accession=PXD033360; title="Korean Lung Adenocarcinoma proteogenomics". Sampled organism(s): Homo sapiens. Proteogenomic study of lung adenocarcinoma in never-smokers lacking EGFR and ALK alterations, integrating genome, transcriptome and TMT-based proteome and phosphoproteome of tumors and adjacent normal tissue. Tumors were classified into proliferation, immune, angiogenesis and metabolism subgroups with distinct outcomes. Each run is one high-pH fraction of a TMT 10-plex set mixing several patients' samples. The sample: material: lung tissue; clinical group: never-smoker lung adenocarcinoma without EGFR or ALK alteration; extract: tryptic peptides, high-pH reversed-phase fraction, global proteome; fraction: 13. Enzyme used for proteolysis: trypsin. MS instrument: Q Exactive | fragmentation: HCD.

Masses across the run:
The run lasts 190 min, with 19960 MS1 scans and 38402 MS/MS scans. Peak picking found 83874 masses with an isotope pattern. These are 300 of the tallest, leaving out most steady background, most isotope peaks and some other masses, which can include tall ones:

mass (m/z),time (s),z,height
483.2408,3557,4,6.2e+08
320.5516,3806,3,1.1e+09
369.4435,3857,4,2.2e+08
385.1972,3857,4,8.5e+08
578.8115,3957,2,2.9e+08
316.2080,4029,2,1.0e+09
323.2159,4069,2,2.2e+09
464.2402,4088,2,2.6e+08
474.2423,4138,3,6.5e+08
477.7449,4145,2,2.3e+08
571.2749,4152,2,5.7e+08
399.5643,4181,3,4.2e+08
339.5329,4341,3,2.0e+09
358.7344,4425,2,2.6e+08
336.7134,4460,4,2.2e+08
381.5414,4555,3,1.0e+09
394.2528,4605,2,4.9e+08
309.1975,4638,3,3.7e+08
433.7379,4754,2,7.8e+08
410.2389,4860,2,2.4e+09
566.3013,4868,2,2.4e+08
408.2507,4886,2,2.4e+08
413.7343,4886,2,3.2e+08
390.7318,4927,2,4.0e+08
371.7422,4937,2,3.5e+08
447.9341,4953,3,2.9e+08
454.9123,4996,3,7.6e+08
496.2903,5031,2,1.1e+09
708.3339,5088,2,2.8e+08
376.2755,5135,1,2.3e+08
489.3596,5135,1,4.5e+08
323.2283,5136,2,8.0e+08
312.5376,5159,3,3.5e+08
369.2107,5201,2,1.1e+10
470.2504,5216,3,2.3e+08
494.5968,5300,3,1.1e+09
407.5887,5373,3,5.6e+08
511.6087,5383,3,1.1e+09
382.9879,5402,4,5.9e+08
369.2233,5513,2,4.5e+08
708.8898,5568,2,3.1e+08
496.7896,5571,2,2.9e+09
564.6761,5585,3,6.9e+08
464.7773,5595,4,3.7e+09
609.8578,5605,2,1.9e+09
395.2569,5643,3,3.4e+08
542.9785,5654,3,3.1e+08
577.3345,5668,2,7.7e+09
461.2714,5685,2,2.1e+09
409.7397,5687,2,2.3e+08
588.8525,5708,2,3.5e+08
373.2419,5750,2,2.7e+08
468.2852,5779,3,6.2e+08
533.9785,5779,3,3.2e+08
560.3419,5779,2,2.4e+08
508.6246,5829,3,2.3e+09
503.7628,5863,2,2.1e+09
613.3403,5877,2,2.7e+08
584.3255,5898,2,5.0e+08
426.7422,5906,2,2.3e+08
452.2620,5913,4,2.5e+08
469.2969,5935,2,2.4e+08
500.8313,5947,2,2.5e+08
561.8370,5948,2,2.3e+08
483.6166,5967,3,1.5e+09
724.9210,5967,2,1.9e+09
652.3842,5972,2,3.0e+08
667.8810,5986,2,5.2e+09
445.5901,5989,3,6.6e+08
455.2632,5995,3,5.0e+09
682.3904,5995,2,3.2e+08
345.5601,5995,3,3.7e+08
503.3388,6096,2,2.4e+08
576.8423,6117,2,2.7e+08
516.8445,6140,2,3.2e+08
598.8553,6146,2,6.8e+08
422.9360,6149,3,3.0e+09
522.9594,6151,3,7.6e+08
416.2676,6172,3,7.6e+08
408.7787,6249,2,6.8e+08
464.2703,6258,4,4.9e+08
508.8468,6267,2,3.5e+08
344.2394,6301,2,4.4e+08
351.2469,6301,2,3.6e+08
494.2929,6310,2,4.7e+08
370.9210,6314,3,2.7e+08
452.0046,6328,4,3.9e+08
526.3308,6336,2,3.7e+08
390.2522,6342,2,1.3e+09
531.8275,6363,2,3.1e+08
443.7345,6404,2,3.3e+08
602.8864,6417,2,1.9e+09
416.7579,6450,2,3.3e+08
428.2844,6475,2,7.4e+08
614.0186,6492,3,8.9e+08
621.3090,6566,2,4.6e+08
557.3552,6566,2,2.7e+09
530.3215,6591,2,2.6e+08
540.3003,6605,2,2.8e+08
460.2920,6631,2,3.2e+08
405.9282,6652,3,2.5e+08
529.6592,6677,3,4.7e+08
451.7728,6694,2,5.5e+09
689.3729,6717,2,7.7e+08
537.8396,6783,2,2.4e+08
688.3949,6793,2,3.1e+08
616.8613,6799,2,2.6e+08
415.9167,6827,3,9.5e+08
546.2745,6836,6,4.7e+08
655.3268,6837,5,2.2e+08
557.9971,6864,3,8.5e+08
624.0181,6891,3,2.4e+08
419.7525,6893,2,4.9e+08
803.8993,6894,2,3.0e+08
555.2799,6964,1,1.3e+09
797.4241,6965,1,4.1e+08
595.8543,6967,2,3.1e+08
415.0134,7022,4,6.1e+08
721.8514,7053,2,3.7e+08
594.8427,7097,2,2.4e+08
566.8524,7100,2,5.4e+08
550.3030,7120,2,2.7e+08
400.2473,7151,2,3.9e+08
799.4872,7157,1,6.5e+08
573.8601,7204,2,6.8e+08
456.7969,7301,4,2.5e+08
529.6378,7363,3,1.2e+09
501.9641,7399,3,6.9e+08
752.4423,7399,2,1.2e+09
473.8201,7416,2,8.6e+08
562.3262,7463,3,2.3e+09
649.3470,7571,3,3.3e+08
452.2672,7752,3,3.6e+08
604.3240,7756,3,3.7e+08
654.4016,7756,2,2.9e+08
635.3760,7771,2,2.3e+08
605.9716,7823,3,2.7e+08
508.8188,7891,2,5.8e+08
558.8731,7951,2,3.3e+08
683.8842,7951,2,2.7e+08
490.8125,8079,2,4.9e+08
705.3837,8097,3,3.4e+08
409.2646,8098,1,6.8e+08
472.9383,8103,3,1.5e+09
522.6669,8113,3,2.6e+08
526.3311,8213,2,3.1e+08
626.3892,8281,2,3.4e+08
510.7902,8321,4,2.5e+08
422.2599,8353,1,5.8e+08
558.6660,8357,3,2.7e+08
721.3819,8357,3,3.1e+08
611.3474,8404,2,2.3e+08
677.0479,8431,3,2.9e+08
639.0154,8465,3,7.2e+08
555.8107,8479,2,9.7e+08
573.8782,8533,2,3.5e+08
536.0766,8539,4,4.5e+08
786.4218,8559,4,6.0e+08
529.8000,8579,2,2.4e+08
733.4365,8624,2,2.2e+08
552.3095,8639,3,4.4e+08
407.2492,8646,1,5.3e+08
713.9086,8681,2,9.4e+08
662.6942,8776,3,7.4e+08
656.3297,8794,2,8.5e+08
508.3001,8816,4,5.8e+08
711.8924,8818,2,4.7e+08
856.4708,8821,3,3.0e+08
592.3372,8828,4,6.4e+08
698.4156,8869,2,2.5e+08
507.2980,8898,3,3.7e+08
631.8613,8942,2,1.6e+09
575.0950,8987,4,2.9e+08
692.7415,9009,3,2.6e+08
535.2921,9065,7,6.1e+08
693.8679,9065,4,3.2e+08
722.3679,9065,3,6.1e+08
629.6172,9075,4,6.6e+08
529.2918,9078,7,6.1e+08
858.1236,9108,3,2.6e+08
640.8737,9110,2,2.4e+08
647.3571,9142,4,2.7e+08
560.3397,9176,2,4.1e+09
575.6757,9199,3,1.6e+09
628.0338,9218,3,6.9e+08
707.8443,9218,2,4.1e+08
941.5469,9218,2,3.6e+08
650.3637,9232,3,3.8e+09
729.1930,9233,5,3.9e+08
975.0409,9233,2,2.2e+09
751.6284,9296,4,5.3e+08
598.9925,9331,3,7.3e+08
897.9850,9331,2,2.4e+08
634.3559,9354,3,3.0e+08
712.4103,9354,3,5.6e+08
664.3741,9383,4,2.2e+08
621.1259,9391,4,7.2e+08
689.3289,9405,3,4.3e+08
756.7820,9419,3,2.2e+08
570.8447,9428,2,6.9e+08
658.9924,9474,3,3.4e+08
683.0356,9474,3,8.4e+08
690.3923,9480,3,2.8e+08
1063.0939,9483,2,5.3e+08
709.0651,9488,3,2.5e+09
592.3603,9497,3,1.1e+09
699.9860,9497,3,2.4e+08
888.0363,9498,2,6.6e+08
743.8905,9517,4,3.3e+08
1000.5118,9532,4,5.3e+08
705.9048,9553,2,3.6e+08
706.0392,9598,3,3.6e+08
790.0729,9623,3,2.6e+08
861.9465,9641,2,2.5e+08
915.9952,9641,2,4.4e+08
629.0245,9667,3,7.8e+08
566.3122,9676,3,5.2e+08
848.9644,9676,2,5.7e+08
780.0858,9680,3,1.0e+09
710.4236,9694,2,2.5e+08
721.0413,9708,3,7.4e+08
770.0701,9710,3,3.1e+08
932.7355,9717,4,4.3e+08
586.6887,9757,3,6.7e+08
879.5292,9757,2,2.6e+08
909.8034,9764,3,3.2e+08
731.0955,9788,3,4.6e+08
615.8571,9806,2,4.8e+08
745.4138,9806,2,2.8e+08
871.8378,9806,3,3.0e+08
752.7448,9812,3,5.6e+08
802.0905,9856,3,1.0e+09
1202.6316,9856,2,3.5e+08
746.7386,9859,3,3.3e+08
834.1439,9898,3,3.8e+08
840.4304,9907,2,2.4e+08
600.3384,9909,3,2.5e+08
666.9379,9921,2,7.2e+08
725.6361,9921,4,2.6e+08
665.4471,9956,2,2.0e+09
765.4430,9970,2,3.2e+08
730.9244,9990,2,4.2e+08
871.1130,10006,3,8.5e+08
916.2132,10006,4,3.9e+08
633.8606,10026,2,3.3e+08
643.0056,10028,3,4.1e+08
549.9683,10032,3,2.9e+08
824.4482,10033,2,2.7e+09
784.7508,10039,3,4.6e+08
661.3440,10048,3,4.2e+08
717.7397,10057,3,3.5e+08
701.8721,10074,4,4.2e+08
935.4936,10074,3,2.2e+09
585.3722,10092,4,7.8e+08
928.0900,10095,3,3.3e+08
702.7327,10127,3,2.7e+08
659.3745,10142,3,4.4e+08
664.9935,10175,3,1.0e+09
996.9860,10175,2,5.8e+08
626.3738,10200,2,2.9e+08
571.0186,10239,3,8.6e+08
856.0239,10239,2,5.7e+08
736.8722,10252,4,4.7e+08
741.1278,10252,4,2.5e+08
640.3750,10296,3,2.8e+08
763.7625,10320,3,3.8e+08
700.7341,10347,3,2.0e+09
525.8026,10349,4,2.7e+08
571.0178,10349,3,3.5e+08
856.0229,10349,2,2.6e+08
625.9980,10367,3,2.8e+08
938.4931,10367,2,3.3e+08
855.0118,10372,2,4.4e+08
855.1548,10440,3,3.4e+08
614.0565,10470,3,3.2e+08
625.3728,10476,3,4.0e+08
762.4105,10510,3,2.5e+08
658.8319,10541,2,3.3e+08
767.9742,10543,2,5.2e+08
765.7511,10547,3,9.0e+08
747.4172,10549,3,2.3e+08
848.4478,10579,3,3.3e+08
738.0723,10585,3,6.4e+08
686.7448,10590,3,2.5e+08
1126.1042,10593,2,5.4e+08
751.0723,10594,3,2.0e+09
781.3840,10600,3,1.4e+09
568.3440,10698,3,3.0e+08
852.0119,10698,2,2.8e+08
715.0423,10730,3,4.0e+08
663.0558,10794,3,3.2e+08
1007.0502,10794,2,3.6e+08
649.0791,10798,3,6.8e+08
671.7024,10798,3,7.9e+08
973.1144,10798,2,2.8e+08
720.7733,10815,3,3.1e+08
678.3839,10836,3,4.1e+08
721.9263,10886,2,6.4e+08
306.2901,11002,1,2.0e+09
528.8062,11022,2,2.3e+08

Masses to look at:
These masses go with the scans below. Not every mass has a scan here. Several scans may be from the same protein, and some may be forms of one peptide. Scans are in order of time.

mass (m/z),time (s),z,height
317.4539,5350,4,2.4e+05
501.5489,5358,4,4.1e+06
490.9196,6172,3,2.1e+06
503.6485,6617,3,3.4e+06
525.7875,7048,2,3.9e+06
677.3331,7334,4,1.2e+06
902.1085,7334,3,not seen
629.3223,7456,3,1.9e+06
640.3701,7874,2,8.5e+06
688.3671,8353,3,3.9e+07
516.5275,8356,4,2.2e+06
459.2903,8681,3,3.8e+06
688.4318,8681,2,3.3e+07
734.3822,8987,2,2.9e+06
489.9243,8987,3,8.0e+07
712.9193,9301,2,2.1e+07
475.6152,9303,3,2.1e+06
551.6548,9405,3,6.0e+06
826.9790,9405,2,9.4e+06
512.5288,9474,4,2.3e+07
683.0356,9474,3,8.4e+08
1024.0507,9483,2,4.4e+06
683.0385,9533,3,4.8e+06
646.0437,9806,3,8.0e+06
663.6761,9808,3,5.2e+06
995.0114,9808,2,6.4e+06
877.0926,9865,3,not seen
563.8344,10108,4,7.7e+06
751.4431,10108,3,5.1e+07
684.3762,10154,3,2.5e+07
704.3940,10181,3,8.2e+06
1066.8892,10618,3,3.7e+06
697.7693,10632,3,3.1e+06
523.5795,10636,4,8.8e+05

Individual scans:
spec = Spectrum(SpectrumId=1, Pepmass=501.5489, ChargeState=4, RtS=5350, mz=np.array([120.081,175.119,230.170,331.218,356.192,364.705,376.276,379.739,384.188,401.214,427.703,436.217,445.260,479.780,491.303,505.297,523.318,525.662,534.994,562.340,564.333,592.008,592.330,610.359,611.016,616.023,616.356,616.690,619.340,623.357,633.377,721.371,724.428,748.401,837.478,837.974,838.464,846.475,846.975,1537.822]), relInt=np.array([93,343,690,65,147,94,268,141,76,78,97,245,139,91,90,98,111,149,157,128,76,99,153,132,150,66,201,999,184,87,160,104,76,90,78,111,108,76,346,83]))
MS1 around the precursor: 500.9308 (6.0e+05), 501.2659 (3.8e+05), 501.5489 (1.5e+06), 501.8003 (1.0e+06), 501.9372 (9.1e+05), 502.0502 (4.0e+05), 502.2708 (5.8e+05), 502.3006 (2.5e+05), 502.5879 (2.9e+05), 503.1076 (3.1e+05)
Possible peptides:
1. (tmt)-TVK(tmt)EEAEK(tmt)PER (0.99)
Source protein: Glucosidase 2 subunit beta (PRKCSH, P14314)
Ions assigned: 175.12 -> y1, 401.21 -> y3, 379.74 -> y4²⁺, 479.78 -> y6²⁺, 331.22 -> b1, 523.32 -> b5²⁺, 623.36 -> b7²⁺, 534.99 -> b8³⁺, 610.36 -> b10³⁺, 384.19 -> y3-NH3, 230.17 -> intact tag

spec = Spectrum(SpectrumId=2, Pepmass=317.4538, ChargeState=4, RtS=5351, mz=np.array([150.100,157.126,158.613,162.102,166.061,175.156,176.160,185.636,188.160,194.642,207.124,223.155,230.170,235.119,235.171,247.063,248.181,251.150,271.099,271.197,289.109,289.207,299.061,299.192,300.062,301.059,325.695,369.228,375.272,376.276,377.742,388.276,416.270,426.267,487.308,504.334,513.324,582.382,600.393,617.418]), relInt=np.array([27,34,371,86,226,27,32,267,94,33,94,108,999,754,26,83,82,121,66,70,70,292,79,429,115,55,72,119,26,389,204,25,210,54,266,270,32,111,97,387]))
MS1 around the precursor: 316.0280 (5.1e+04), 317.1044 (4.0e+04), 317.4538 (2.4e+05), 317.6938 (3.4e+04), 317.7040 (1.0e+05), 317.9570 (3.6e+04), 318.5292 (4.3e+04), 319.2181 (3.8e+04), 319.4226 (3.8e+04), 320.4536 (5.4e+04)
Possible peptides:
1. (tmt)-SVPHLQK(tmt) (0.99)
Source protein: Annexin A2 (ANXA2, P07355) (or a close relative)
Ions assigned: 376.28 -> y1, 504.33 -> y2, 617.42 -> y3, 377.74 -> y4²⁺, 426.27 -> y5²⁺, 416.27 -> b2, 513.32 -> b3, 325.70 -> b4²⁺, 487.31 -> y2-NH3, 600.39 -> y3-NH3, 369.23 -> y4-NH3²⁺, 289.21 -> a1, 388.28 -> a2, 230.17 -> intact tag

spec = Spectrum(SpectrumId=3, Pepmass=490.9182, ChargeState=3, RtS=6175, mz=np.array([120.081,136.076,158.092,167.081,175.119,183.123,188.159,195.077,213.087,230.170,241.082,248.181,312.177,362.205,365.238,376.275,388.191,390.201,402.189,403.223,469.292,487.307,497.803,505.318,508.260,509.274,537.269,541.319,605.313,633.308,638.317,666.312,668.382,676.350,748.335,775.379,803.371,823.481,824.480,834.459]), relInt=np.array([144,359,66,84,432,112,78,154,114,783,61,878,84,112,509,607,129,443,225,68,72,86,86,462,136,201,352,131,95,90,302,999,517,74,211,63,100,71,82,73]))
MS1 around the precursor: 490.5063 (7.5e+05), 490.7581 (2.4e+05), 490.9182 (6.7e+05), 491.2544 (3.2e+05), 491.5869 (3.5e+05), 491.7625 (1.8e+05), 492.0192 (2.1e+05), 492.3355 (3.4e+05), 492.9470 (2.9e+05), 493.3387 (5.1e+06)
Possible peptides:
1. (tmt)-C(cam)FEHYEK(tmt) (0.99)
Source protein: Platelet-activating factor receptor (PTAFR, P25105)
Ions assigned: 376.28 -> y1, 505.32 -> y2, 668.38 -> y3, 403.22 -> y4²⁺, 390.20 -> b1, 537.27 -> b2, 666.31 -> b3, 803.37 -> b4, 402.19 -> b4²⁺, 487.31 -> y2-H2O, 362.21 -> a1, 509.27 -> a2, 638.32 -> a3, 775.38 -> a4, 120.08 -> imm. F, 136.08 -> imm. Y, 230.17 -> intact tag

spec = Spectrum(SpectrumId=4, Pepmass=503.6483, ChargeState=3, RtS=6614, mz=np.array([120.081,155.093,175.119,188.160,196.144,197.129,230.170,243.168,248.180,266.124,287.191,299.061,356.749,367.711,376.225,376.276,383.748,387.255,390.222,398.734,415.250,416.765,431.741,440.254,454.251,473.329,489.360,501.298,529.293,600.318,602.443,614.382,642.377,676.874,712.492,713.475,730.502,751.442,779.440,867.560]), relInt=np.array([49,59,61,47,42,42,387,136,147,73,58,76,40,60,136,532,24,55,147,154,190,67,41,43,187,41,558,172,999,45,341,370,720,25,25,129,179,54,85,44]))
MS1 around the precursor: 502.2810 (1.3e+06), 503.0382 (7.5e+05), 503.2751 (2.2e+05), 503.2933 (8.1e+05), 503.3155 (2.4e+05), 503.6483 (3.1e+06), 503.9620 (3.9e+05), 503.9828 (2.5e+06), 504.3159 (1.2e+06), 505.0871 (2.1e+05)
Possible peptides:
1. (tmt)-GQNLHQILK(tmt) (0.99)
Source protein: Focadhesin (FOCAD, Q5VW36)
Ions assigned: 376.28 -> y1, 489.36 -> y2, 602.44 -> y3, 730.50 -> y4, 867.56 -> y5, 287.19 -> b1, 415.25 -> b2, 529.29 -> b3, 642.38 -> b4, 779.44 -> b5, 390.22 -> b5²⁺, 454.25 -> b6²⁺, 712.49 -> y4-H2O, 713.48 -> y4-NH3, 387.26 -> a2, 501.30 -> a3, 614.38 -> a4, 751.44 -> a5, 266.12 -> internal-HQ, 230.17 -> intact tag

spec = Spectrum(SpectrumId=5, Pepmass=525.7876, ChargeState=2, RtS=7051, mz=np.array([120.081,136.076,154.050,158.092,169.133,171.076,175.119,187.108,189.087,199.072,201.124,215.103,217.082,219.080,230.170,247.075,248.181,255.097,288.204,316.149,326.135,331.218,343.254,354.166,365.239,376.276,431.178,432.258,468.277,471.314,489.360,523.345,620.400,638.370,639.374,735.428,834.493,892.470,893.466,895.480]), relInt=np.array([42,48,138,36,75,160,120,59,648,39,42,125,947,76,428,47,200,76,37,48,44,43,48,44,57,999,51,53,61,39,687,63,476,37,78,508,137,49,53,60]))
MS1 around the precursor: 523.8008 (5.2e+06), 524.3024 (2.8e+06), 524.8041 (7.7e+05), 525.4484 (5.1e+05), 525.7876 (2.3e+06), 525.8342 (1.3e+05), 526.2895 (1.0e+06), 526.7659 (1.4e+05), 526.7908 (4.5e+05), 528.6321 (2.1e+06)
Possible peptides:
1. SEVDMLK(tmt) (0.98)
Source protein: Annexin A2 (ANXA2, P07355) (or a close relative)
Ions assigned: 376.28 -> y1, 489.36 -> y2, 620.40 -> y3, 735.43 -> y4, 834.49 -> y5, 217.08 -> b2, 316.15 -> b3, 431.18 -> b4, 199.07 -> b2-H2O, 189.09 -> a2, 187.11 -> internal-VD-CO, 215.10 -> internal-VD, 219.08 -> internal-DM-CO, 247.08 -> internal-DM, 230.17 -> intact tag

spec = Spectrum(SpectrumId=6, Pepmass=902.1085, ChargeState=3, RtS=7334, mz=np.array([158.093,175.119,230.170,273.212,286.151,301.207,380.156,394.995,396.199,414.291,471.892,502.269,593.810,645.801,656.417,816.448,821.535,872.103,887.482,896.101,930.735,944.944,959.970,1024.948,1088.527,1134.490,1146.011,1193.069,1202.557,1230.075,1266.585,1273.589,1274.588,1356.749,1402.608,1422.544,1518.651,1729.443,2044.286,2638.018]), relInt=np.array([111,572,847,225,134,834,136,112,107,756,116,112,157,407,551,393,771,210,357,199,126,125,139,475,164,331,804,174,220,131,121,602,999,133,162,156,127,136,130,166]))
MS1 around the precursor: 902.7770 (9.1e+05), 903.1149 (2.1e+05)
Possible peptides:
1. (tmt)-AILEC(cam)AGQNVEREC(cam)SQQAQQR (0.90)
Source protein: Protein mono-ADP-ribosyltransferase PARP14 (PARP14, Q460N5)
Ions assigned: 175.12 -> y1, 502.27 -> y4, 1134.49 -> y9, 645.80 -> y10²⁺, 944.94 -> y16²⁺, 1024.95 -> y17²⁺, 1146.01 -> y19²⁺, 1202.56 -> y20²⁺, 301.21 -> b1, 414.29 -> b2, 656.42 -> b4, 816.45 -> b5, 887.48 -> b6, 158.09 -> y1-NH3, 286.15 -> y2-NH3, 1402.61 -> y11-NH3, 1193.07 -> b19-NH3²⁺, 273.21 -> a1, 896.10 -> precursor-H2O³⁺, 230.17 -> intact tag

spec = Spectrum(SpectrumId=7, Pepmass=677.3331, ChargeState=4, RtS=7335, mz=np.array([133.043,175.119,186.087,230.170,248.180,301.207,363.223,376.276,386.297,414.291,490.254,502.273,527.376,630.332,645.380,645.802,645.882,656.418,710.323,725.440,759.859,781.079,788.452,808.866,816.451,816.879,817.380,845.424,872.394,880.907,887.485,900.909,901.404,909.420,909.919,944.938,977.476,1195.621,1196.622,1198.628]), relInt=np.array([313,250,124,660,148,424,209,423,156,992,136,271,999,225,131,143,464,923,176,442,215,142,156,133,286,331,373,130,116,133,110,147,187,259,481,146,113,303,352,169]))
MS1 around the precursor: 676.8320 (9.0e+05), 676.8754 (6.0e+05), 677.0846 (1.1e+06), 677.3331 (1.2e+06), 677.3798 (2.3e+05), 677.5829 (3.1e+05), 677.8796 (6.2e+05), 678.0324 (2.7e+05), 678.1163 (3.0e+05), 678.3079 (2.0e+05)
Possible peptides:
1. (tmt)-AILEC(cam)AGQNVEREC(cam)SQQAQQR isolated at M+2 (0.99)
Source protein: Protein mono-ADP-ribosyltransferase PARP14 (PARP14, Q460N5)
Ions assigned: 175.12 -> y1, 502.27 -> y4, 630.33 -> y5, 845.42 -> y7, 645.80 -> y10²⁺, 710.32 -> y11²⁺, 759.86 -> y12²⁺, 816.88 -> y13²⁺, 880.91 -> y14²⁺, 909.42 -> y15²⁺, 944.94 -> y16²⁺, 301.21 -> b1, 414.29 -> b2, 527.38 -> b3, 656.42 -> b4, 816.45 -> b5, 887.49 -> b6, 872.39 -> y14-NH3²⁺, 900.91 -> y15-NH3²⁺, 386.30 -> a2, 788.45 -> a5, 186.09 -> internal-GQ, 133.04 -> imm. C(cam), 230.17 -> intact tag, 817.38 -> y13²⁺+i, 901.40 -> y15-NH3²⁺+i, 909.92 -> y15²⁺+i

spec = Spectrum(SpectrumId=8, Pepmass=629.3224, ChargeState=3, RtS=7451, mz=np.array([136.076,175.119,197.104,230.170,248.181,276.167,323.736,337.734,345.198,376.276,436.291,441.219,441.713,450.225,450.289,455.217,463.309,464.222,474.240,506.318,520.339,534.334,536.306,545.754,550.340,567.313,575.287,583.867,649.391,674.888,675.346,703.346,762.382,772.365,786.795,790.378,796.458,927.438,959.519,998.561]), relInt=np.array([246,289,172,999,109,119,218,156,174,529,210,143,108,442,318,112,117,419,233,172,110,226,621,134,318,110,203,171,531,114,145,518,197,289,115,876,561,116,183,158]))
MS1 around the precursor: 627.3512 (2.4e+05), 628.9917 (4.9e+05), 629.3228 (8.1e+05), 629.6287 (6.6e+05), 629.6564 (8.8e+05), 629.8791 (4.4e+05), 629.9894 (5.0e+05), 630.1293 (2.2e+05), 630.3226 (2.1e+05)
Possible peptides:
1. (tmt)-DETQSHYFLC(cam)K(tmt) (0.99)
Source protein: Complement component C1q receptor (CD93, Q9NPY3)
Ions assigned: 376.28 -> y1, 536.31 -> y2, 649.39 -> y3, 796.46 -> y4, 959.52 -> y5, 345.20 -> b1, 474.24 -> b2, 575.29 -> b3, 703.35 -> b4, 790.38 -> b5, 927.44 -> b6, 464.22 -> b6²⁺, 545.75 -> b7²⁺, 762.38 -> y10-H2O²⁺, 772.37 -> b5-H2O, 455.22 -> b6-H2O²⁺, 136.08 -> imm. Y, 230.17 -> intact tag

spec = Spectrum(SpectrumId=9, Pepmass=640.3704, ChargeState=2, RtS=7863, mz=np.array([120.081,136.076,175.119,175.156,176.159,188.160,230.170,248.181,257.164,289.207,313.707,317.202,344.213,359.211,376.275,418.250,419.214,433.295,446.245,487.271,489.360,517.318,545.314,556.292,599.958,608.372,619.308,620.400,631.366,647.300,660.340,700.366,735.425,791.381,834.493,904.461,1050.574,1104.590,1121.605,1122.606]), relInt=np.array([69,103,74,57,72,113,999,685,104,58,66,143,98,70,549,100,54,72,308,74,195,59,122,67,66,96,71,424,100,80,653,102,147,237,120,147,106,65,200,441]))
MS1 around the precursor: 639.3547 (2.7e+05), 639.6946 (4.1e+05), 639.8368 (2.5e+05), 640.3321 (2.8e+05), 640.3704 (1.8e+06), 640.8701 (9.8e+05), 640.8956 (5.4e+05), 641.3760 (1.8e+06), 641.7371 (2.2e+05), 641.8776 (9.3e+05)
Compared with scan 5, the neutral mass is about 229.17 Da heavier. The peaks in common include that scan's y1, y2, y3, y4 and y5. Shifted by that mass: that scan's b2 to 446.25, b3 to 545.31, b4 to 660.34.
Possible peptides:
1. (tmt)-SEVDMLK(tmt) (0.99)
Source protein: Annexin A2 (ANXA2, P07355) (or a close relative)
Ions assigned: 376.28 -> y1, 489.36 -> y2, 620.40 -> y3, 735.43 -> y4, 834.49 -> y5, 317.20 -> b1, 446.25 -> b2, 545.31 -> b3, 660.34 -> b4, 791.38 -> b5, 904.46 -> b6, 359.21 -> y4-H2O²⁺, 289.21 -> a1, 418.25 -> a2, 517.32 -> a3, 631.37 -> precursor-H2O²⁺, 230.17 -> intact tag

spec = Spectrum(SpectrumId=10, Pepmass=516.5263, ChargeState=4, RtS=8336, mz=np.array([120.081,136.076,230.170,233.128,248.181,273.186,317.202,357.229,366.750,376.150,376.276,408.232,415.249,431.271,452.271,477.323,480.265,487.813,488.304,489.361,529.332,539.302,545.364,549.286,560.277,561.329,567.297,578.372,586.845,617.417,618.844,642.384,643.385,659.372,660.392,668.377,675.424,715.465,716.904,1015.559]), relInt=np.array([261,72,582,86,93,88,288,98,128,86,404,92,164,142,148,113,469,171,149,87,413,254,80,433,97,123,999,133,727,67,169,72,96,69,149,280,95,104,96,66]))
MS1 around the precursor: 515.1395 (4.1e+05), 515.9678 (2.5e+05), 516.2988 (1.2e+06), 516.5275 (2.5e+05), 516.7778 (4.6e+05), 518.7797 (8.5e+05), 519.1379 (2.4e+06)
Possible peptides:
1. (tmt)-SYSPYDM(ox)LESIRK(tmt) (0.98)
Source protein: Annexin A2 (ANXA2, P07355) (or a close relative)
Ions assigned: 376.28 -> y1, 366.75 -> y4²⁺, 431.27 -> y5²⁺, 487.81 -> y6²⁺, 561.33 -> y7²⁺, 618.84 -> y8²⁺, 317.20 -> b1, 480.27 -> b2, 567.30 -> b3, 715.47 -> y4-NH3, 529.33 -> y7-CH4SO²⁺, 586.85 -> y8-CH4SO²⁺, 549.29 -> b3-H2O, 452.27 -> a2, 539.30 -> a3, 376.15 -> internal-PYD, 136.08 -> imm. Y, 230.17 -> intact tag

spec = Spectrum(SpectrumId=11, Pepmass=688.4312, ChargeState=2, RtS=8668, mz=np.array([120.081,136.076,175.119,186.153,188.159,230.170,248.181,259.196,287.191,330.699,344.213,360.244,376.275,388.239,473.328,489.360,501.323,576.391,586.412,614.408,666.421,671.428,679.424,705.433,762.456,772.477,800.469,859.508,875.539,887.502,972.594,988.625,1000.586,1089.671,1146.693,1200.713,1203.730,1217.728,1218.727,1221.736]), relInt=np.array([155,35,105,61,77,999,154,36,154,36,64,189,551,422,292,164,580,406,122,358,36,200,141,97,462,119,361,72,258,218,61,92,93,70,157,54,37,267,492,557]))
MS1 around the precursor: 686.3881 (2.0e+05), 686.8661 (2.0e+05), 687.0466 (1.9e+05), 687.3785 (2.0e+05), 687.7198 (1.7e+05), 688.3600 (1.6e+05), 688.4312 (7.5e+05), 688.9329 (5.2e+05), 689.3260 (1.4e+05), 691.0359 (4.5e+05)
Possible peptides:
1. (tmt)-GTLLGESLK(tmt) (0.99)
Source protein: TIP41-like protein (TIPRL, O75663)
Ions assigned: 376.28 -> y1, 489.36 -> y2, 576.39 -> y3, 705.43 -> y4, 762.46 -> y5, 875.54 -> y6, 988.63 -> y7, 1089.67 -> y8, 287.19 -> b1, 388.24 -> b2, 501.32 -> b3, 614.41 -> b4, 671.43 -> b5, 800.47 -> b6, 887.50 -> b7, 1000.59 -> b8, 344.21 -> y4-H2O²⁺, 259.20 -> a1, 360.24 -> a2, 473.33 -> a3, 586.41 -> a4, 772.48 -> a6, 859.51 -> a7, 972.59 -> a8, 679.42 -> precursor-H2O²⁺, 230.17 -> intact tag

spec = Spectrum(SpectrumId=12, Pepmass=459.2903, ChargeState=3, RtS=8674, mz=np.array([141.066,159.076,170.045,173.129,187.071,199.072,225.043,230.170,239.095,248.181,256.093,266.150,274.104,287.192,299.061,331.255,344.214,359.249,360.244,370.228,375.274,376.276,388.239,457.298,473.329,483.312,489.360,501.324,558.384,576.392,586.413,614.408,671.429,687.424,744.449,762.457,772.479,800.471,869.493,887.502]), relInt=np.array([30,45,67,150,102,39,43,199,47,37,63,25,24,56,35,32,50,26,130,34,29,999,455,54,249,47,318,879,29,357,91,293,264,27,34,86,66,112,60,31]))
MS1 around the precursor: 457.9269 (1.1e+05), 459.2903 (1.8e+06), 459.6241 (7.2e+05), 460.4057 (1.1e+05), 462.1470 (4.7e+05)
The same neutral mass as scan 11, at another charge and at about the same time. Shared peaks include that scan's b4, b5, b6, b7, y1, y2, y3 and y5.
Possible peptides:
1. (tmt)-GTLLGESLK(tmt) (0.99)
Source protein: TIP41-like protein (TIPRL, O75663)
Ions assigned: 376.28 -> y1, 489.36 -> y2, 576.39 -> y3, 762.46 -> y5, 287.19 -> b1, 388.24 -> b2, 501.32 -> b3, 614.41 -> b4, 671.43 -> b5, 800.47 -> b6, 887.50 -> b7, 359.25 -> y1-NH3, 558.38 -> y3-H2O, 687.42 -> y4-H2O, 344.21 -> y4-H2O²⁺, 744.45 -> y5-H2O, 370.23 -> b2-H2O, 483.31 -> b3-H2O, 869.49 -> b7-H2O, 360.24 -> a2, 473.33 -> a3, 586.41 -> a4, 772.48 -> a6, 159.08 -> internal-GE-CO, 187.07 -> internal-GE, 256.09 -> internal-GES-H2O, 274.10 -> internal-GES, 230.17 -> intact tag

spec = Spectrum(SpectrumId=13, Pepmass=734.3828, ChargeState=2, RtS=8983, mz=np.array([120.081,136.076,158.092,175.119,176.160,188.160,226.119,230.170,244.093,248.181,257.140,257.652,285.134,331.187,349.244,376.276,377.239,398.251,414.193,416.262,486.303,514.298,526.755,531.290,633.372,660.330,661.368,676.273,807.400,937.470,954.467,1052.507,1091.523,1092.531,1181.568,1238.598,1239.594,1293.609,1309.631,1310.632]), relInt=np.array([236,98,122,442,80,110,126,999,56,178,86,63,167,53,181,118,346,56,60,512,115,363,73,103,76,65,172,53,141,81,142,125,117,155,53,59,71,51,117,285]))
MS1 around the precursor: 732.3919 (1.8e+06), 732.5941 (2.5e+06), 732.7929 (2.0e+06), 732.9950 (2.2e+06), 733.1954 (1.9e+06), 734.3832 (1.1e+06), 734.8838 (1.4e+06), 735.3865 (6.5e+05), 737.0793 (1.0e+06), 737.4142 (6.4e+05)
Possible peptides:
1. (tmt)-FHFFEDQLR (0.99)
Source protein: OCIA domain-containing protein 2 (OCIAD2, Q56VL3)
Ions assigned: 175.12 -> y1, 416.26 -> y3, 531.29 -> y4, 660.33 -> y5, 807.40 -> y6, 954.47 -> y7, 1091.52 -> y8, 377.24 -> b1, 514.30 -> b2, 661.37 -> b3, 937.47 -> b5, 1052.51 -> b6, 526.76 -> b6²⁺, 158.09 -> y1-NH3, 398.25 -> y3-H2O, 257.14 -> y4-H2O²⁺, 349.24 -> a1, 486.30 -> a2, 633.37 -> a3, 244.09 -> internal-DQ, 285.13 -> internal-HF, 120.08 -> imm. F, 230.17 -> intact tag, 1092.53 -> y8+i

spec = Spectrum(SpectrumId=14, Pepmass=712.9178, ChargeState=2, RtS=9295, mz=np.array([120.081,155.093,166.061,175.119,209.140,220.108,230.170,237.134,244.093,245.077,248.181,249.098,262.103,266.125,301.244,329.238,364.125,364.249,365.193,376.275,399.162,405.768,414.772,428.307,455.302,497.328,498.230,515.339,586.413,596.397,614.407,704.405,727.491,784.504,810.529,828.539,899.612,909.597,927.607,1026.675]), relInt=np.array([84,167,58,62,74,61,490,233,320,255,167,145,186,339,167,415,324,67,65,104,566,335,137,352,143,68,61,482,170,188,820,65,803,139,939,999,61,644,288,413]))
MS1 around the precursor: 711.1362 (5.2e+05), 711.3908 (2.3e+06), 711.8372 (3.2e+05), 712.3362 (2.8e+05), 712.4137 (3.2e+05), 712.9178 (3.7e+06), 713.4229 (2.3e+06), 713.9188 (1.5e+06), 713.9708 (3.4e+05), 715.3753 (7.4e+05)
Possible peptides:
1. (tmt)-VVSVLTVVHQD (0.99)
Source protein: Immunoglobulin heavy constant gamma 2 (IGHG2, P01859)
Ions assigned: 262.10 -> y2, 399.16 -> y3, 498.23 -> y4, 329.24 -> b1, 428.31 -> b2, 515.34 -> b3, 614.41 -> b4, 727.49 -> b5, 828.54 -> b6, 927.61 -> b7, 1026.68 -> b8, 244.09 -> y2-H2O, 245.08 -> y2-NH3, 497.33 -> b3-H2O, 596.40 -> b4-H2O, 810.53 -> b6-H2O, 909.60 -> b7-H2O, 301.24 -> a1, 586.41 -> a4, 899.61 -> a7, 704.41 -> precursor-NH3²⁺, 209.14 -> internal-VH-CO, 237.13 -> internal-VH, 266.13 -> internal-HQ, 365.19 -> internal-VHQ, 230.17 -> intact tag

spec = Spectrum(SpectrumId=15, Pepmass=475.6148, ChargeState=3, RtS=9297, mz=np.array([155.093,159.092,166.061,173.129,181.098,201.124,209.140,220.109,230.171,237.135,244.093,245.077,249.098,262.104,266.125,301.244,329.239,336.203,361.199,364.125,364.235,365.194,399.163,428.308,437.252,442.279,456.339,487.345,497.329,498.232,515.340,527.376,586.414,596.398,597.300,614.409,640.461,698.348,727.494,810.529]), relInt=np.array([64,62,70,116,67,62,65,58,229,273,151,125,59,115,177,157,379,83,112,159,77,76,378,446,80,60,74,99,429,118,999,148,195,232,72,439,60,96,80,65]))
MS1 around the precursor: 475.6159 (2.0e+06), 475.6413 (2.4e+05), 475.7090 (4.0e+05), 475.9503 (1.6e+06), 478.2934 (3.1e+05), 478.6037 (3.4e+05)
The same neutral mass as scan 14, in a different charge state and at about the same time. The peaks in common include that scan's b1, b2, b3, b4, b5, y2, y3 and y4.
Possible peptides:
1. (tmt)-VVSVLTVVHQD (0.99)
Source protein: Immunoglobulin heavy constant gamma 2 (IGHG2, P01859)
Ions assigned: 262.10 -> y2, 399.16 -> y3, 498.23 -> y4, 597.30 -> y5, 698.35 -> y6, 329.24 -> b1, 428.31 -> b2, 515.34 -> b3, 614.41 -> b4, 727.49 -> b5, 244.09 -> y2-H2O, 245.08 -> y2-NH3, 497.33 -> b3-H2O, 596.40 -> b4-H2O, 810.53 -> b6-H2O, 301.24 -> a1, 487.35 -> a3, 586.41 -> a4, 173.13 -> internal-TV-CO, 201.12 -> internal-TV, 209.14 -> internal-VH-CO, 237.14 -> internal-VH, 266.13 -> internal-HQ, 336.20 -> internal-VVH, 365.19 -> internal-VHQ, 437.25 -> internal-TVVH, 230.17 -> intact tag

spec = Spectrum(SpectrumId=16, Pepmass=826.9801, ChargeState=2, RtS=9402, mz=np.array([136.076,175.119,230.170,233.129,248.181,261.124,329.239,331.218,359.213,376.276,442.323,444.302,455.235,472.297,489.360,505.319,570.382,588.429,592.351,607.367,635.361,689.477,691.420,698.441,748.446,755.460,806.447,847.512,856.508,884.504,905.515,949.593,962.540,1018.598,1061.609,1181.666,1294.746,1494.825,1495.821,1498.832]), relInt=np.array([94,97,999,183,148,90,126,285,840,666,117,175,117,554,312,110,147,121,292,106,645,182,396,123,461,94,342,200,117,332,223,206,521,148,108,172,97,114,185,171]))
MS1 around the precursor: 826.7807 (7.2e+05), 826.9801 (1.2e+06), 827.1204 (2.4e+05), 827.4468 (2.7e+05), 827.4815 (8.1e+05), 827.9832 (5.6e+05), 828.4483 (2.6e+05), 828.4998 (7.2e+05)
Possible peptides:
1. (tmt)-EIYLVDVSEK(tmt) (0.99)
Source protein: Protein mono-ADP-ribosyltransferase PARP14 (PARP14, Q460N5)
Ions assigned: 376.28 -> y1, 505.32 -> y2, 592.35 -> y3, 691.42 -> y4, 806.45 -> y5, 905.52 -> y6, 1018.60 -> y7, 1181.67 -> y8, 1294.75 -> y9, 359.21 -> b1, 472.30 -> b2, 635.36 -> b3, 748.45 -> b4, 847.51 -> b5, 962.54 -> b6, 1061.61 -> b7, 331.22 -> a1, 444.30 -> a2, 607.37 -> a3, 136.08 -> imm. Y, 230.17 -> intact tag

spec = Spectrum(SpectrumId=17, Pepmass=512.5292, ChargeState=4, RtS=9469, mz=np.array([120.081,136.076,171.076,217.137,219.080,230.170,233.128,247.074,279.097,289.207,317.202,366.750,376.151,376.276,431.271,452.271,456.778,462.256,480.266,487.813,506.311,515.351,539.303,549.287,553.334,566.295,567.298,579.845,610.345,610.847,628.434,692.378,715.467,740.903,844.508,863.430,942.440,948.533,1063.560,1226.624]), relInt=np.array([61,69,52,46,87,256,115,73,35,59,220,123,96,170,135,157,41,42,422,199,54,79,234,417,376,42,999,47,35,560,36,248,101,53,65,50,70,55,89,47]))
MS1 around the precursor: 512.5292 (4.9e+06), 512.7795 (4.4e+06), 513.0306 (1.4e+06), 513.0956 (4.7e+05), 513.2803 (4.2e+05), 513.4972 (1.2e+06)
Against scan 10, the neutral mass is about 15.99 Da lighter. The peaks in common include scan 10's b1, b2, b3, y1, y4²⁺, y5²⁺ and y6²⁺. Shifted by that mass, divided by the ion's charge: scan 10's y7²⁺ to 553.33, y8²⁺ to 610.85.
Possible peptides:
1. (tmt)-SYSPYDMLESIRK(tmt) (0.99)
Source protein: Annexin A2 (ANXA2, P07355) (or a close relative)
Ions assigned: 376.28 -> y1, 366.75 -> y4²⁺, 431.27 -> y5²⁺, 487.81 -> y6²⁺, 553.33 -> y7²⁺, 610.85 -> y8²⁺, 692.38 -> y9²⁺, 740.90 -> y10²⁺, 317.20 -> b1, 480.27 -> b2, 567.30 -> b3, 942.44 -> b6, 515.35 -> y2-NH3, 628.43 -> y3-NH3, 715.47 -> y4-NH3, 844.51 -> y5-NH3, 462.26 -> b2-H2O, 549.29 -> b3-H2O, 289.21 -> a1, 452.27 -> a2, 539.30 -> a3, 219.08 -> internal-DM-CO, 247.07 -> internal-DM, 279.10 -> internal-YD, 376.15 -> internal-PYD, 136.08 -> imm. Y, 230.17 -> intact tag

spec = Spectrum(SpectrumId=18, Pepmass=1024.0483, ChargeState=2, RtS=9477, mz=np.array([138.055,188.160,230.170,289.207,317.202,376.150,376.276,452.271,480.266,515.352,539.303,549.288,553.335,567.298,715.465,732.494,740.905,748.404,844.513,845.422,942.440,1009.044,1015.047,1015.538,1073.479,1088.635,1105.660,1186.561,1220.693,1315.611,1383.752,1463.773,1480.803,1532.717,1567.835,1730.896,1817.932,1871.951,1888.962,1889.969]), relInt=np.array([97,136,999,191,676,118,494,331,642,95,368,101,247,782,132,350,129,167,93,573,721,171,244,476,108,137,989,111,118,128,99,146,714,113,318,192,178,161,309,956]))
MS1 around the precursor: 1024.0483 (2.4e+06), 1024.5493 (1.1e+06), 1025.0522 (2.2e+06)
The same neutral mass as scan 17, in a different charge state and at about the same time. Recurring here: that scan's b1, b2, b3, b6, y1, y7²⁺ and y10²⁺.
Possible peptides:
1. (tmt)-SYSPYDMLESIRK(tmt) (0.99)
Source protein: Annexin A2 (ANXA2, P07355) (or a close relative)
Ions assigned: 376.28 -> y1, 732.49 -> y4, 1105.66 -> y7, 553.34 -> y7²⁺, 1220.69 -> y8, 1383.75 -> y9, 1480.80 -> y10, 740.91 -> y10²⁺, 1567.84 -> y11, 1730.90 -> y12, 317.20 -> b1, 480.27 -> b2, 567.30 -> b3, 942.44 -> b6, 1073.48 -> b7, 1186.56 -> b8, 1315.61 -> b9, 515.35 -> y2-NH3, 715.47 -> y4-NH3, 844.51 -> y5-NH3, 1088.64 -> y7-NH3, 1463.77 -> y10-NH3, 549.29 -> b3-H2O, 289.21 -> a1, 452.27 -> a2, 539.30 -> a3, 1015.05 -> precursor-H2O²⁺, 1015.54 -> precursor-NH3²⁺, 376.15 -> internal-PYD, 230.17 -> intact tag

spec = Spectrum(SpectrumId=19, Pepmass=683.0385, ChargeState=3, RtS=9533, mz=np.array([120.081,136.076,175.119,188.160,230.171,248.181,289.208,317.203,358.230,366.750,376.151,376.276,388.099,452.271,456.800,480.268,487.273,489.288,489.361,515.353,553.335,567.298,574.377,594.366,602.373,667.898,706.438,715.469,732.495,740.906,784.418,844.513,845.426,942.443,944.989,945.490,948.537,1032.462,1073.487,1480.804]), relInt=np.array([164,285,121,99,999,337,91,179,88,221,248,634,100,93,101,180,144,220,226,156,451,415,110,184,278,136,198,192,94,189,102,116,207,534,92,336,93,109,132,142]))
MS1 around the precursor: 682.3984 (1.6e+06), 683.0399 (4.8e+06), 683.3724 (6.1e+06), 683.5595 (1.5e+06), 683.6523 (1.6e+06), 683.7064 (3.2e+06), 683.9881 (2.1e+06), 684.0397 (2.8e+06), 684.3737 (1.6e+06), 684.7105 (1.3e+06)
The same neutral mass as scan 17, at another charge. The peaks in common include scan 17's b1, b2, b3, b6, y1, y4²⁺, y7²⁺ and y10²⁺.
Possible peptides:
1. (tmt)-SYSPYDMLESIRK(tmt) (0.99)
Source protein: Annexin A2 (ANXA2, P07355) (or a close relative)
Ions assigned: 376.28 -> y1, 732.50 -> y4, 366.75 -> y4²⁺, 553.34 -> y7²⁺, 1480.80 -> y10, 740.91 -> y10²⁺, 784.42 -> y11²⁺, 317.20 -> b1, 480.27 -> b2, 567.30 -> b3, 942.44 -> b6, 1073.49 -> b7, 515.35 -> y2-NH3, 715.47 -> y4-NH3, 844.51 -> y5-NH3, 289.21 -> a1, 452.27 -> a2, 376.15 -> internal-PYD, 136.08 -> imm. Y, 230.17 -> intact tag

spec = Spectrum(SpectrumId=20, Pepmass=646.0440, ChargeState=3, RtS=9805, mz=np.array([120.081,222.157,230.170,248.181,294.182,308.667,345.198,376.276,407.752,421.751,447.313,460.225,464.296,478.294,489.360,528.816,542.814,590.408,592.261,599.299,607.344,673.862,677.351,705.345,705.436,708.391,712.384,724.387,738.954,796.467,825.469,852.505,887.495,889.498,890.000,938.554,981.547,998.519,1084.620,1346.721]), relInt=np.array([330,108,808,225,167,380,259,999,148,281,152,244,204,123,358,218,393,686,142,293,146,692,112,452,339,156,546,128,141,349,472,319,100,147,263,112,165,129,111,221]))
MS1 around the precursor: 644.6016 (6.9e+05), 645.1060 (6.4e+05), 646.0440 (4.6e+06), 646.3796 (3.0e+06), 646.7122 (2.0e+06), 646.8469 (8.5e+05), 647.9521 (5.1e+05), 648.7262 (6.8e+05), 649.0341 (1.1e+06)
Possible peptides:
1. (tmt)-DDRILIEFDTLK(tmt) (0.99)
Source protein: Protein mono-ADP-ribosyltransferase PARP14 (PARP14, Q460N5)
Ions assigned: 376.28 -> y1, 489.36 -> y2, 590.41 -> y3, 705.44 -> y4, 852.51 -> y5, 981.55 -> y6, 738.95 -> y10²⁺, 796.47 -> y11²⁺, 345.20 -> b1, 460.23 -> b2, 308.67 -> b3²⁺, 421.75 -> b5²⁺, 478.29 -> b6²⁺, 1084.62 -> b7, 542.81 -> b7²⁺, 1346.72 -> b9, 673.86 -> b9²⁺, 724.39 -> b10²⁺, 599.30 -> b3-NH3, 712.38 -> b4-NH3, 825.47 -> b5-NH3, 938.55 -> b6-NH3, 607.34 -> b8-H2O²⁺, 120.08 -> imm. F, 230.17 -> intact tag

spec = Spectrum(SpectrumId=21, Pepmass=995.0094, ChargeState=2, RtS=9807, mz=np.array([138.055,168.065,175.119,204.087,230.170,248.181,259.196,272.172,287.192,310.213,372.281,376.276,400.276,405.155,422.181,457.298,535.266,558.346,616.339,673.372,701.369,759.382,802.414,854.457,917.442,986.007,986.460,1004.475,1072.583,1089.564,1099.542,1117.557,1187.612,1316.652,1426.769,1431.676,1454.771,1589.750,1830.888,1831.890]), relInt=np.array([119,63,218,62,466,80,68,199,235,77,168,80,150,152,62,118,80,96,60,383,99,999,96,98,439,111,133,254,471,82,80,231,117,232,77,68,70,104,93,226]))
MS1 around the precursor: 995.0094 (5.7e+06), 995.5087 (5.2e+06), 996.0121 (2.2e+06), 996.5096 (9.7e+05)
Possible peptides:
1. (tmt)-GLGTDEDSLIE(-h2o)IIC(cam)SR (0.85)
Source protein: Annexin A2 (ANXA2, P07355) (or a close relative)
Ions assigned: 175.12 -> y1, 422.18 -> y3, 535.27 -> y4, 759.38 -> y6, 1072.58 -> y9, 1187.61 -> y10, 1316.65 -> y11, 1431.68 -> y12, 1589.75 -> y14, 287.19 -> b1, 400.28 -> b2, 457.30 -> b3, 558.35 -> b4, 673.37 -> b5, 802.41 -> b6, 917.44 -> b7, 1004.48 -> b8, 1117.56 -> b9, 1454.77 -> b12, 405.16 -> y3-NH3, 854.46 -> y7-H2O, 986.46 -> b8-H2O, 1099.54 -> b9-H2O, 259.20 -> a1, 372.28 -> a2, 1089.56 -> a9, 1426.77 -> a12, 986.01 -> precursor-H2O²⁺, 230.17 -> intact tag

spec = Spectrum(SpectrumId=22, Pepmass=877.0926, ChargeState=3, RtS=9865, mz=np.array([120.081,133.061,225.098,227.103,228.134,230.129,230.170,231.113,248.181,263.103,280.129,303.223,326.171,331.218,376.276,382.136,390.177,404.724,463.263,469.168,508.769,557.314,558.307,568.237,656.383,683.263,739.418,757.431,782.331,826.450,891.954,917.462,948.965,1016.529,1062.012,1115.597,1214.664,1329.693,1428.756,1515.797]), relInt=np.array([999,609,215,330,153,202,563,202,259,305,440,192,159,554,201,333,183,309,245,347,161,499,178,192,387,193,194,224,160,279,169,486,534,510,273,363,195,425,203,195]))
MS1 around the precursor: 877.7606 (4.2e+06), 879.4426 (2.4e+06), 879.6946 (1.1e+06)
Possible peptides:
1. (tmt)-TPEVTC(cam)VVVDVSHEDPEVQFN (0.99)
Source protein: Immunoglobulin heavy constant gamma 2 (IGHG2, P01859)
Ions assigned: 133.06 -> y1, 280.13 -> y2, 331.22 -> b1, 557.31 -> b3, 656.38 -> b4, 757.43 -> b5, 917.46 -> b6, 1016.53 -> b7, 1115.60 -> b8, 1214.66 -> b9, 1329.69 -> b10, 1428.76 -> b11, 1515.80 -> b12, 948.97 -> b15²⁺, 1062.01 -> b17²⁺, 263.10 -> y2-NH3, 390.18 -> y3-H2O, 739.42 -> b5-H2O, 303.22 -> a1, 225.10 -> internal-SH, 227.10 -> internal-PE, 228.13 -> internal-VQ, 326.17 -> internal-PEV, 382.14 -> internal-HED, 469.17 -> internal-SHED, 120.08 -> imm. F, 230.17 -> intact tag

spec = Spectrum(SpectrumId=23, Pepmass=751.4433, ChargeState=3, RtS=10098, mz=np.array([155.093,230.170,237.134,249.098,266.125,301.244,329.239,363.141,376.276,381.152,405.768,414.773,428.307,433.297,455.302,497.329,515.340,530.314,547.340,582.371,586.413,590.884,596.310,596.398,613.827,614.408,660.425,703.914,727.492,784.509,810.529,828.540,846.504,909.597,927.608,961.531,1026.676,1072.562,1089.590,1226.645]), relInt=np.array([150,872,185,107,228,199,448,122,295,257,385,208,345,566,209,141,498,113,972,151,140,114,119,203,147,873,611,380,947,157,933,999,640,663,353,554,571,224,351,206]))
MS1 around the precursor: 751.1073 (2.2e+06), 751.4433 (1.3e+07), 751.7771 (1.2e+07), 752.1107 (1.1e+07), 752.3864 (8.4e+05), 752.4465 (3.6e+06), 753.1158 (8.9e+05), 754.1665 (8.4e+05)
Relative to scan 15, this peptide measures about 827.49 Da heavier. Shared peaks include that scan's b1, b2, b3, b4 and b5. Shifted by that mass: scan 15's y2 to 1089.59 (y7 here), y3 to 1226.65 (y8 here).
Possible peptides:
1. (tmt)-VVSVLTVVHQDWLNGK(tmt) (0.99)
Source protein: Immunoglobulin heavy constant gamma 2 (IGHG2, P01859)
Ions assigned: 376.28 -> y1, 433.30 -> y2, 547.34 -> y3, 660.43 -> y4, 846.50 -> y5, 961.53 -> y6, 1089.59 -> y7, 1226.65 -> y8, 613.83 -> y8²⁺, 329.24 -> b1, 428.31 -> b2, 515.34 -> b3, 614.41 -> b4, 727.49 -> b5, 828.54 -> b6, 927.61 -> b7, 1026.68 -> b8, 582.37 -> b9²⁺, 703.91 -> b11²⁺, 530.31 -> y3-NH3, 1072.56 -> y7-NH3, 497.33 -> b3-H2O, 596.40 -> b4-H2O, 810.53 -> b6-H2O, 909.60 -> b7-H2O, 301.24 -> a1, 586.41 -> a4, 237.13 -> internal-VH, 266.13 -> internal-HQ, 381.15 -> internal-HQD, 230.17 -> intact tag

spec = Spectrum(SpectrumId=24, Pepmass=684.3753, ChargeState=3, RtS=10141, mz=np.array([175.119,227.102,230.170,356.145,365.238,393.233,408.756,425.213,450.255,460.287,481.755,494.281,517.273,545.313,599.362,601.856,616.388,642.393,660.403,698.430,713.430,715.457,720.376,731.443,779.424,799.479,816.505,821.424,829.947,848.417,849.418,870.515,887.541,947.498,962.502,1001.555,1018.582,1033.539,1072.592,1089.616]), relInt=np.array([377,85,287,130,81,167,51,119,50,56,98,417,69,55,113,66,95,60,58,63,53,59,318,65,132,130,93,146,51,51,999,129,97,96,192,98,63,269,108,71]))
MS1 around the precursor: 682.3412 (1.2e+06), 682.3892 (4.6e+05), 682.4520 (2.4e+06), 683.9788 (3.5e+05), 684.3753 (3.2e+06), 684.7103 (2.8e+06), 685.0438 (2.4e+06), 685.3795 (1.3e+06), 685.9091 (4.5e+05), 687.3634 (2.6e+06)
Possible peptides:
1. (tmt)-YTPEEIAMATVTALRR (0.99)
Source protein: Fructose-bisphosphate aldolase C (ALDOC, P09972)
Ions assigned: 175.12 -> y1, 616.39 -> y5, 715.46 -> y6, 816.51 -> y7, 408.76 -> y7²⁺, 887.54 -> y8, 1018.58 -> y9, 1089.62 -> y10, 545.31 -> y10²⁺, 601.86 -> y11²⁺, 779.42 -> y14²⁺, 829.95 -> y15²⁺, 393.23 -> b1, 494.28 -> b2, 720.38 -> b4, 849.42 -> b5, 962.50 -> b6, 1033.54 -> b7, 599.36 -> y5-NH3, 698.43 -> y6-NH3, 799.48 -> y7-NH3, 870.52 -> y8-NH3, 1001.56 -> y9-NH3, 1072.59 -> y10-NH3, 365.24 -> a1, 821.42 -> a5, 227.10 -> internal-PE, 356.15 -> internal-PEE, 230.17 -> intact tag

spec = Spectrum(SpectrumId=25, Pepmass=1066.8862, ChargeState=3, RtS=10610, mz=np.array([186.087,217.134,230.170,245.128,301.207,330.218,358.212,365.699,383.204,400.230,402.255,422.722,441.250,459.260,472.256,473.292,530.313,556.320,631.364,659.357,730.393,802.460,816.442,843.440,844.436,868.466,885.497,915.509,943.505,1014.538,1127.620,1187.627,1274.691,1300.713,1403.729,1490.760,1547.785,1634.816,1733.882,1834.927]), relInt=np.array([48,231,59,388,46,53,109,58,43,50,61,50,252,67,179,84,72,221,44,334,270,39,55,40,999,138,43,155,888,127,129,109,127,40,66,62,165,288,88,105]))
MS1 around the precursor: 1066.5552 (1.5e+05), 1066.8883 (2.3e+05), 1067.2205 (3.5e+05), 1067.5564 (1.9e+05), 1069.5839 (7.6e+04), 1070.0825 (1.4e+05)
Possible peptides:
1. (tmt)-ATAGEANVPFITVSGSEFLEM(ox)FVGVGPAR (0.90)
Source protein: Mitochondrial inner membrane m-AAA protease component AFG3L2 (AFG3L2, Q9Y4W6)
Ions assigned: 400.23 -> y4, 556.32 -> y6, 802.46 -> y8, 301.21 -> b1, 402.26 -> b2, 473.29 -> b3, 530.31 -> b4, 659.36 -> b5, 730.39 -> b6, 844.44 -> b7, 943.51 -> b8, 1187.63 -> b10, 1300.71 -> b11, 383.20 -> y4-NH3, 885.50 -> y9-CH4SO, 1014.54 -> y10-CH4SO, 1127.62 -> y11-CH4SO, 1274.69 -> y12-CH4SO, 1403.73 -> y13-CH4SO, 1490.76 -> y14-CH4SO, 1547.79 -> y15-CH4SO, 1634.82 -> y16-CH4SO, 1733.88 -> y17-CH4SO, 1834.93 -> y18-CH4SO, 631.36 -> a5, 816.44 -> a7, 915.51 -> a8, 186.09 -> internal-AN, 217.13 -> internal-PF-CO, 245.13 -> internal-PF, 358.21 -> internal-PFI, 459.26 -> internal-PFIT, 230.17 -> intact tag

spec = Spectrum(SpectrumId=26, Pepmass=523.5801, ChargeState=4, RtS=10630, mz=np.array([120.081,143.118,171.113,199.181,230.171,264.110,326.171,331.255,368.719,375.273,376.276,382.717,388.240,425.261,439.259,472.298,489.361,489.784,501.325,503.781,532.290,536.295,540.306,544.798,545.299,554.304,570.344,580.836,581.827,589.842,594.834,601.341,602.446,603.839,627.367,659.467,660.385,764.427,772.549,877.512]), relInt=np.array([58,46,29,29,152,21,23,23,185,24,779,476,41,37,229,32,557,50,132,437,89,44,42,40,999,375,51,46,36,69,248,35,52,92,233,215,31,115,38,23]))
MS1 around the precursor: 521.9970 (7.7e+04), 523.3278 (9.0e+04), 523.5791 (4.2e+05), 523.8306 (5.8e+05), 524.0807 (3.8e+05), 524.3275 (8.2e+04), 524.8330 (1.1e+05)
Possible peptides:
1. (tmt)-SALS(-h2o)GHLETVILGLLK(tmt) (0.90)
Source protein: Annexin A2 (ANXA2, P07355) (or a close relative)
Ions assigned: 376.28 -> y1, 489.36 -> y2, 602.45 -> y3, 659.47 -> y4, 772.55 -> y5, 388.24 -> b2, 501.33 -> b3, 570.34 -> b4, 627.37 -> b5, 764.43 -> b6, 382.72 -> b6²⁺, 877.51 -> b7, 439.26 -> b7²⁺, 503.78 -> b8²⁺, 554.30 -> b9²⁺, 603.84 -> b10²⁺, 660.39 -> b11²⁺, 545.30 -> b9-H2O²⁺, 594.83 -> b10-H2O²⁺, 143.12 -> internal-LG-CO, 171.11 -> internal-LG, 264.11 -> internal-S(-h2o)GH, 230.17 -> intact tag

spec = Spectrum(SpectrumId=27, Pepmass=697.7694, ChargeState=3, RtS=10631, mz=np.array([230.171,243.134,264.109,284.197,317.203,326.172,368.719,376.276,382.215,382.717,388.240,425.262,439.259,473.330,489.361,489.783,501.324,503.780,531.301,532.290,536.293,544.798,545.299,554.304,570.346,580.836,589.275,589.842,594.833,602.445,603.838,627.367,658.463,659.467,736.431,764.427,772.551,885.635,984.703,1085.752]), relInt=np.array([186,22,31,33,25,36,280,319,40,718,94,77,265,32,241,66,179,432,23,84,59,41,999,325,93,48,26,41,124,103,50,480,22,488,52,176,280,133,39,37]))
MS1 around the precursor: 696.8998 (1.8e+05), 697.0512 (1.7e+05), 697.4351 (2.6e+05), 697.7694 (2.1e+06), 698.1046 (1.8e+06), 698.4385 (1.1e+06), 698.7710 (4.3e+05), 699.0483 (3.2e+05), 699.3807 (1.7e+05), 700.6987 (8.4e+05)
The same neutral mass as scan 26, at another charge and at about the same time. Recurring here: that scan's b8²⁺, b9²⁺, b10²⁺, y1, y2, y3, y4 and y5.
Possible peptides:
1. (tmt)-SALS(-h2o)GHLETVILGLLK(tmt) (0.90)
Source protein: Annexin A2 (ANXA2, P07355) (or a close relative)
Ions assigned: 376.28 -> y1, 489.36 -> y2, 602.45 -> y3, 659.47 -> y4, 772.55 -> y5, 885.64 -> y6, 984.70 -> y7, 1085.75 -> y8, 317.20 -> b1, 388.24 -> b2, 501.32 -> b3, 570.35 -> b4, 627.37 -> b5, 764.43 -> b6, 382.72 -> b6²⁺, 439.26 -> b7²⁺, 503.78 -> b8²⁺, 554.30 -> b9²⁺, 603.84 -> b10²⁺, 545.30 -> b9-H2O²⁺, 594.83 -> b10-H2O²⁺, 736.43 -> b13-H2O²⁺, 473.33 -> a3, 243.13 -> internal-LE, 264.11 -> internal-S(-h2o)GH, 284.20 -> internal-ILG, 230.17 -> intact tag

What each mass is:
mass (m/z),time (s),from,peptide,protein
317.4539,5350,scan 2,(tmt)-SVPHLQK(tmt),ANXA2 (or a close relative)
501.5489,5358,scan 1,(tmt)-TVK(tmt)EEAEK(tmt)PER,PRKCSH
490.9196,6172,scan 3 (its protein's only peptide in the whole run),(tmt)-C(cam)FEHYEK(tmt),PTAFR (rests on one peptide)
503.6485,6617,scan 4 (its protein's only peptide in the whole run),(tmt)-GQNLHQILK(tmt),FOCAD (rests on one peptide)
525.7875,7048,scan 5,SEVDMLK(tmt),ANXA2 (or a close relative)
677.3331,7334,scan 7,(tmt)-AILEC(cam)AGQNVEREC(cam)SQQAQQR isolated at M+2,PARP14
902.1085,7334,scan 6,(tmt)-AILEC(cam)AGQNVEREC(cam)SQQAQQR,PARP14
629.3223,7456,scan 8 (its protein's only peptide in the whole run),(tmt)-DETQSHYFLC(cam)K(tmt),CD93 (rests on one peptide)
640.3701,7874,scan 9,(tmt)-SEVDMLK(tmt),ANXA2 (or a close relative)
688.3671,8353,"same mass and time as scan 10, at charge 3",(tmt)-SYSPYDM(ox)LESIRK(tmt),ANXA2 (or a close relative)
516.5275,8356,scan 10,(tmt)-SYSPYDM(ox)LESIRK(tmt),ANXA2 (or a close relative)
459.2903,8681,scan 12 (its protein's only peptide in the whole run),(tmt)-GTLLGESLK(tmt),TIPRL (rests on one peptide)
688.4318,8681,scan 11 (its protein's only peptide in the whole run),(tmt)-GTLLGESLK(tmt),TIPRL (rests on one peptide)
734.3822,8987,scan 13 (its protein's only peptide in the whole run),(tmt)-FHFFEDQLR,OCIAD2 (rests on one peptide)
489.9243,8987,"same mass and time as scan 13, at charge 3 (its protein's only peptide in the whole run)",(tmt)-FHFFEDQLR,OCIAD2 (rests on one peptide)
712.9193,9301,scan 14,(tmt)-VVSVLTVVHQD,IGHG2
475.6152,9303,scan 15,(tmt)-VVSVLTVVHQD,IGHG2
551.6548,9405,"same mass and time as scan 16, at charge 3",(tmt)-EIYLVDVSEK(tmt),PARP14
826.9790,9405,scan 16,(tmt)-EIYLVDVSEK(tmt),PARP14
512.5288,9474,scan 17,(tmt)-SYSPYDMLESIRK(tmt),ANXA2 (or a close relative)
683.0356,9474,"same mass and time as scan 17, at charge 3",(tmt)-SYSPYDMLESIRK(tmt),ANXA2 (or a close relative)
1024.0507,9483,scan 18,(tmt)-SYSPYDMLESIRK(tmt),ANXA2 (or a close relative)
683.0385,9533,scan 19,(tmt)-SYSPYDMLESIRK(tmt),ANXA2 (or a close relative)
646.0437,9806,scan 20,(tmt)-DDRILIEFDTLK(tmt),PARP14
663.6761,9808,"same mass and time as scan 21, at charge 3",(tmt)-GLGTDEDSLIE(-h2o)IIC(cam)SR,ANXA2 (or a close relative)
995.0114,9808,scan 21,(tmt)-GLGTDEDSLIE(-h2o)IIC(cam)SR,ANXA2 (or a close relative)
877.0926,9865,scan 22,(tmt)-TPEVTC(cam)VVVDVSHEDPEVQFN,IGHG2
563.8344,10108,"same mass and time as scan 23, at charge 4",(tmt)-VVSVLTVVHQDWLNGK(tmt),IGHG2
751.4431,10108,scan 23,(tmt)-VVSVLTVVHQDWLNGK(tmt),IGHG2
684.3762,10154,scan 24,(tmt)-YTPEEIAMATVTALRR,ALDOC
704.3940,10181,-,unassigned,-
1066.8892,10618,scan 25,(tmt)-ATAGEANVPFITVSGSEFLEM(ox)FVGVGPAR,AFG3L2
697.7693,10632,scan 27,(tmt)-SALS(-h2o)GHLETVILGLLK(tmt),ANXA2 (or a close relative)
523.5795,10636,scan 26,(tmt)-SALS(-h2o)GHLETVILGLLK(tmt),ANXA2 (or a close relative)

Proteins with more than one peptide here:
- Scans 2, 5, 9, 10, 17, 18, 19, 21, 26 and 27: 5 peptides of Annexin A2 (ANXA2, P07355). These scans cover residues 89-104, 120-135, 221-227, 234-246 and 296-302 of its 339 residues. Each could also come from a close relative.
- Scans 6, 7, 16 and 20: 3 peptides of Protein mono-ADP-ribosyltransferase PARP14 (PARP14, Q460N5). These scans cover residues 419-430, 956-965 and 1261-1281 of its 1801 residues.
- Scans 14, 15, 22 and 23: 3 peptides of Immunoglobulin heavy constant gamma 2 (IGHG2, P01859). These scans cover residues 135-155 and 181-196 of its 395 residues.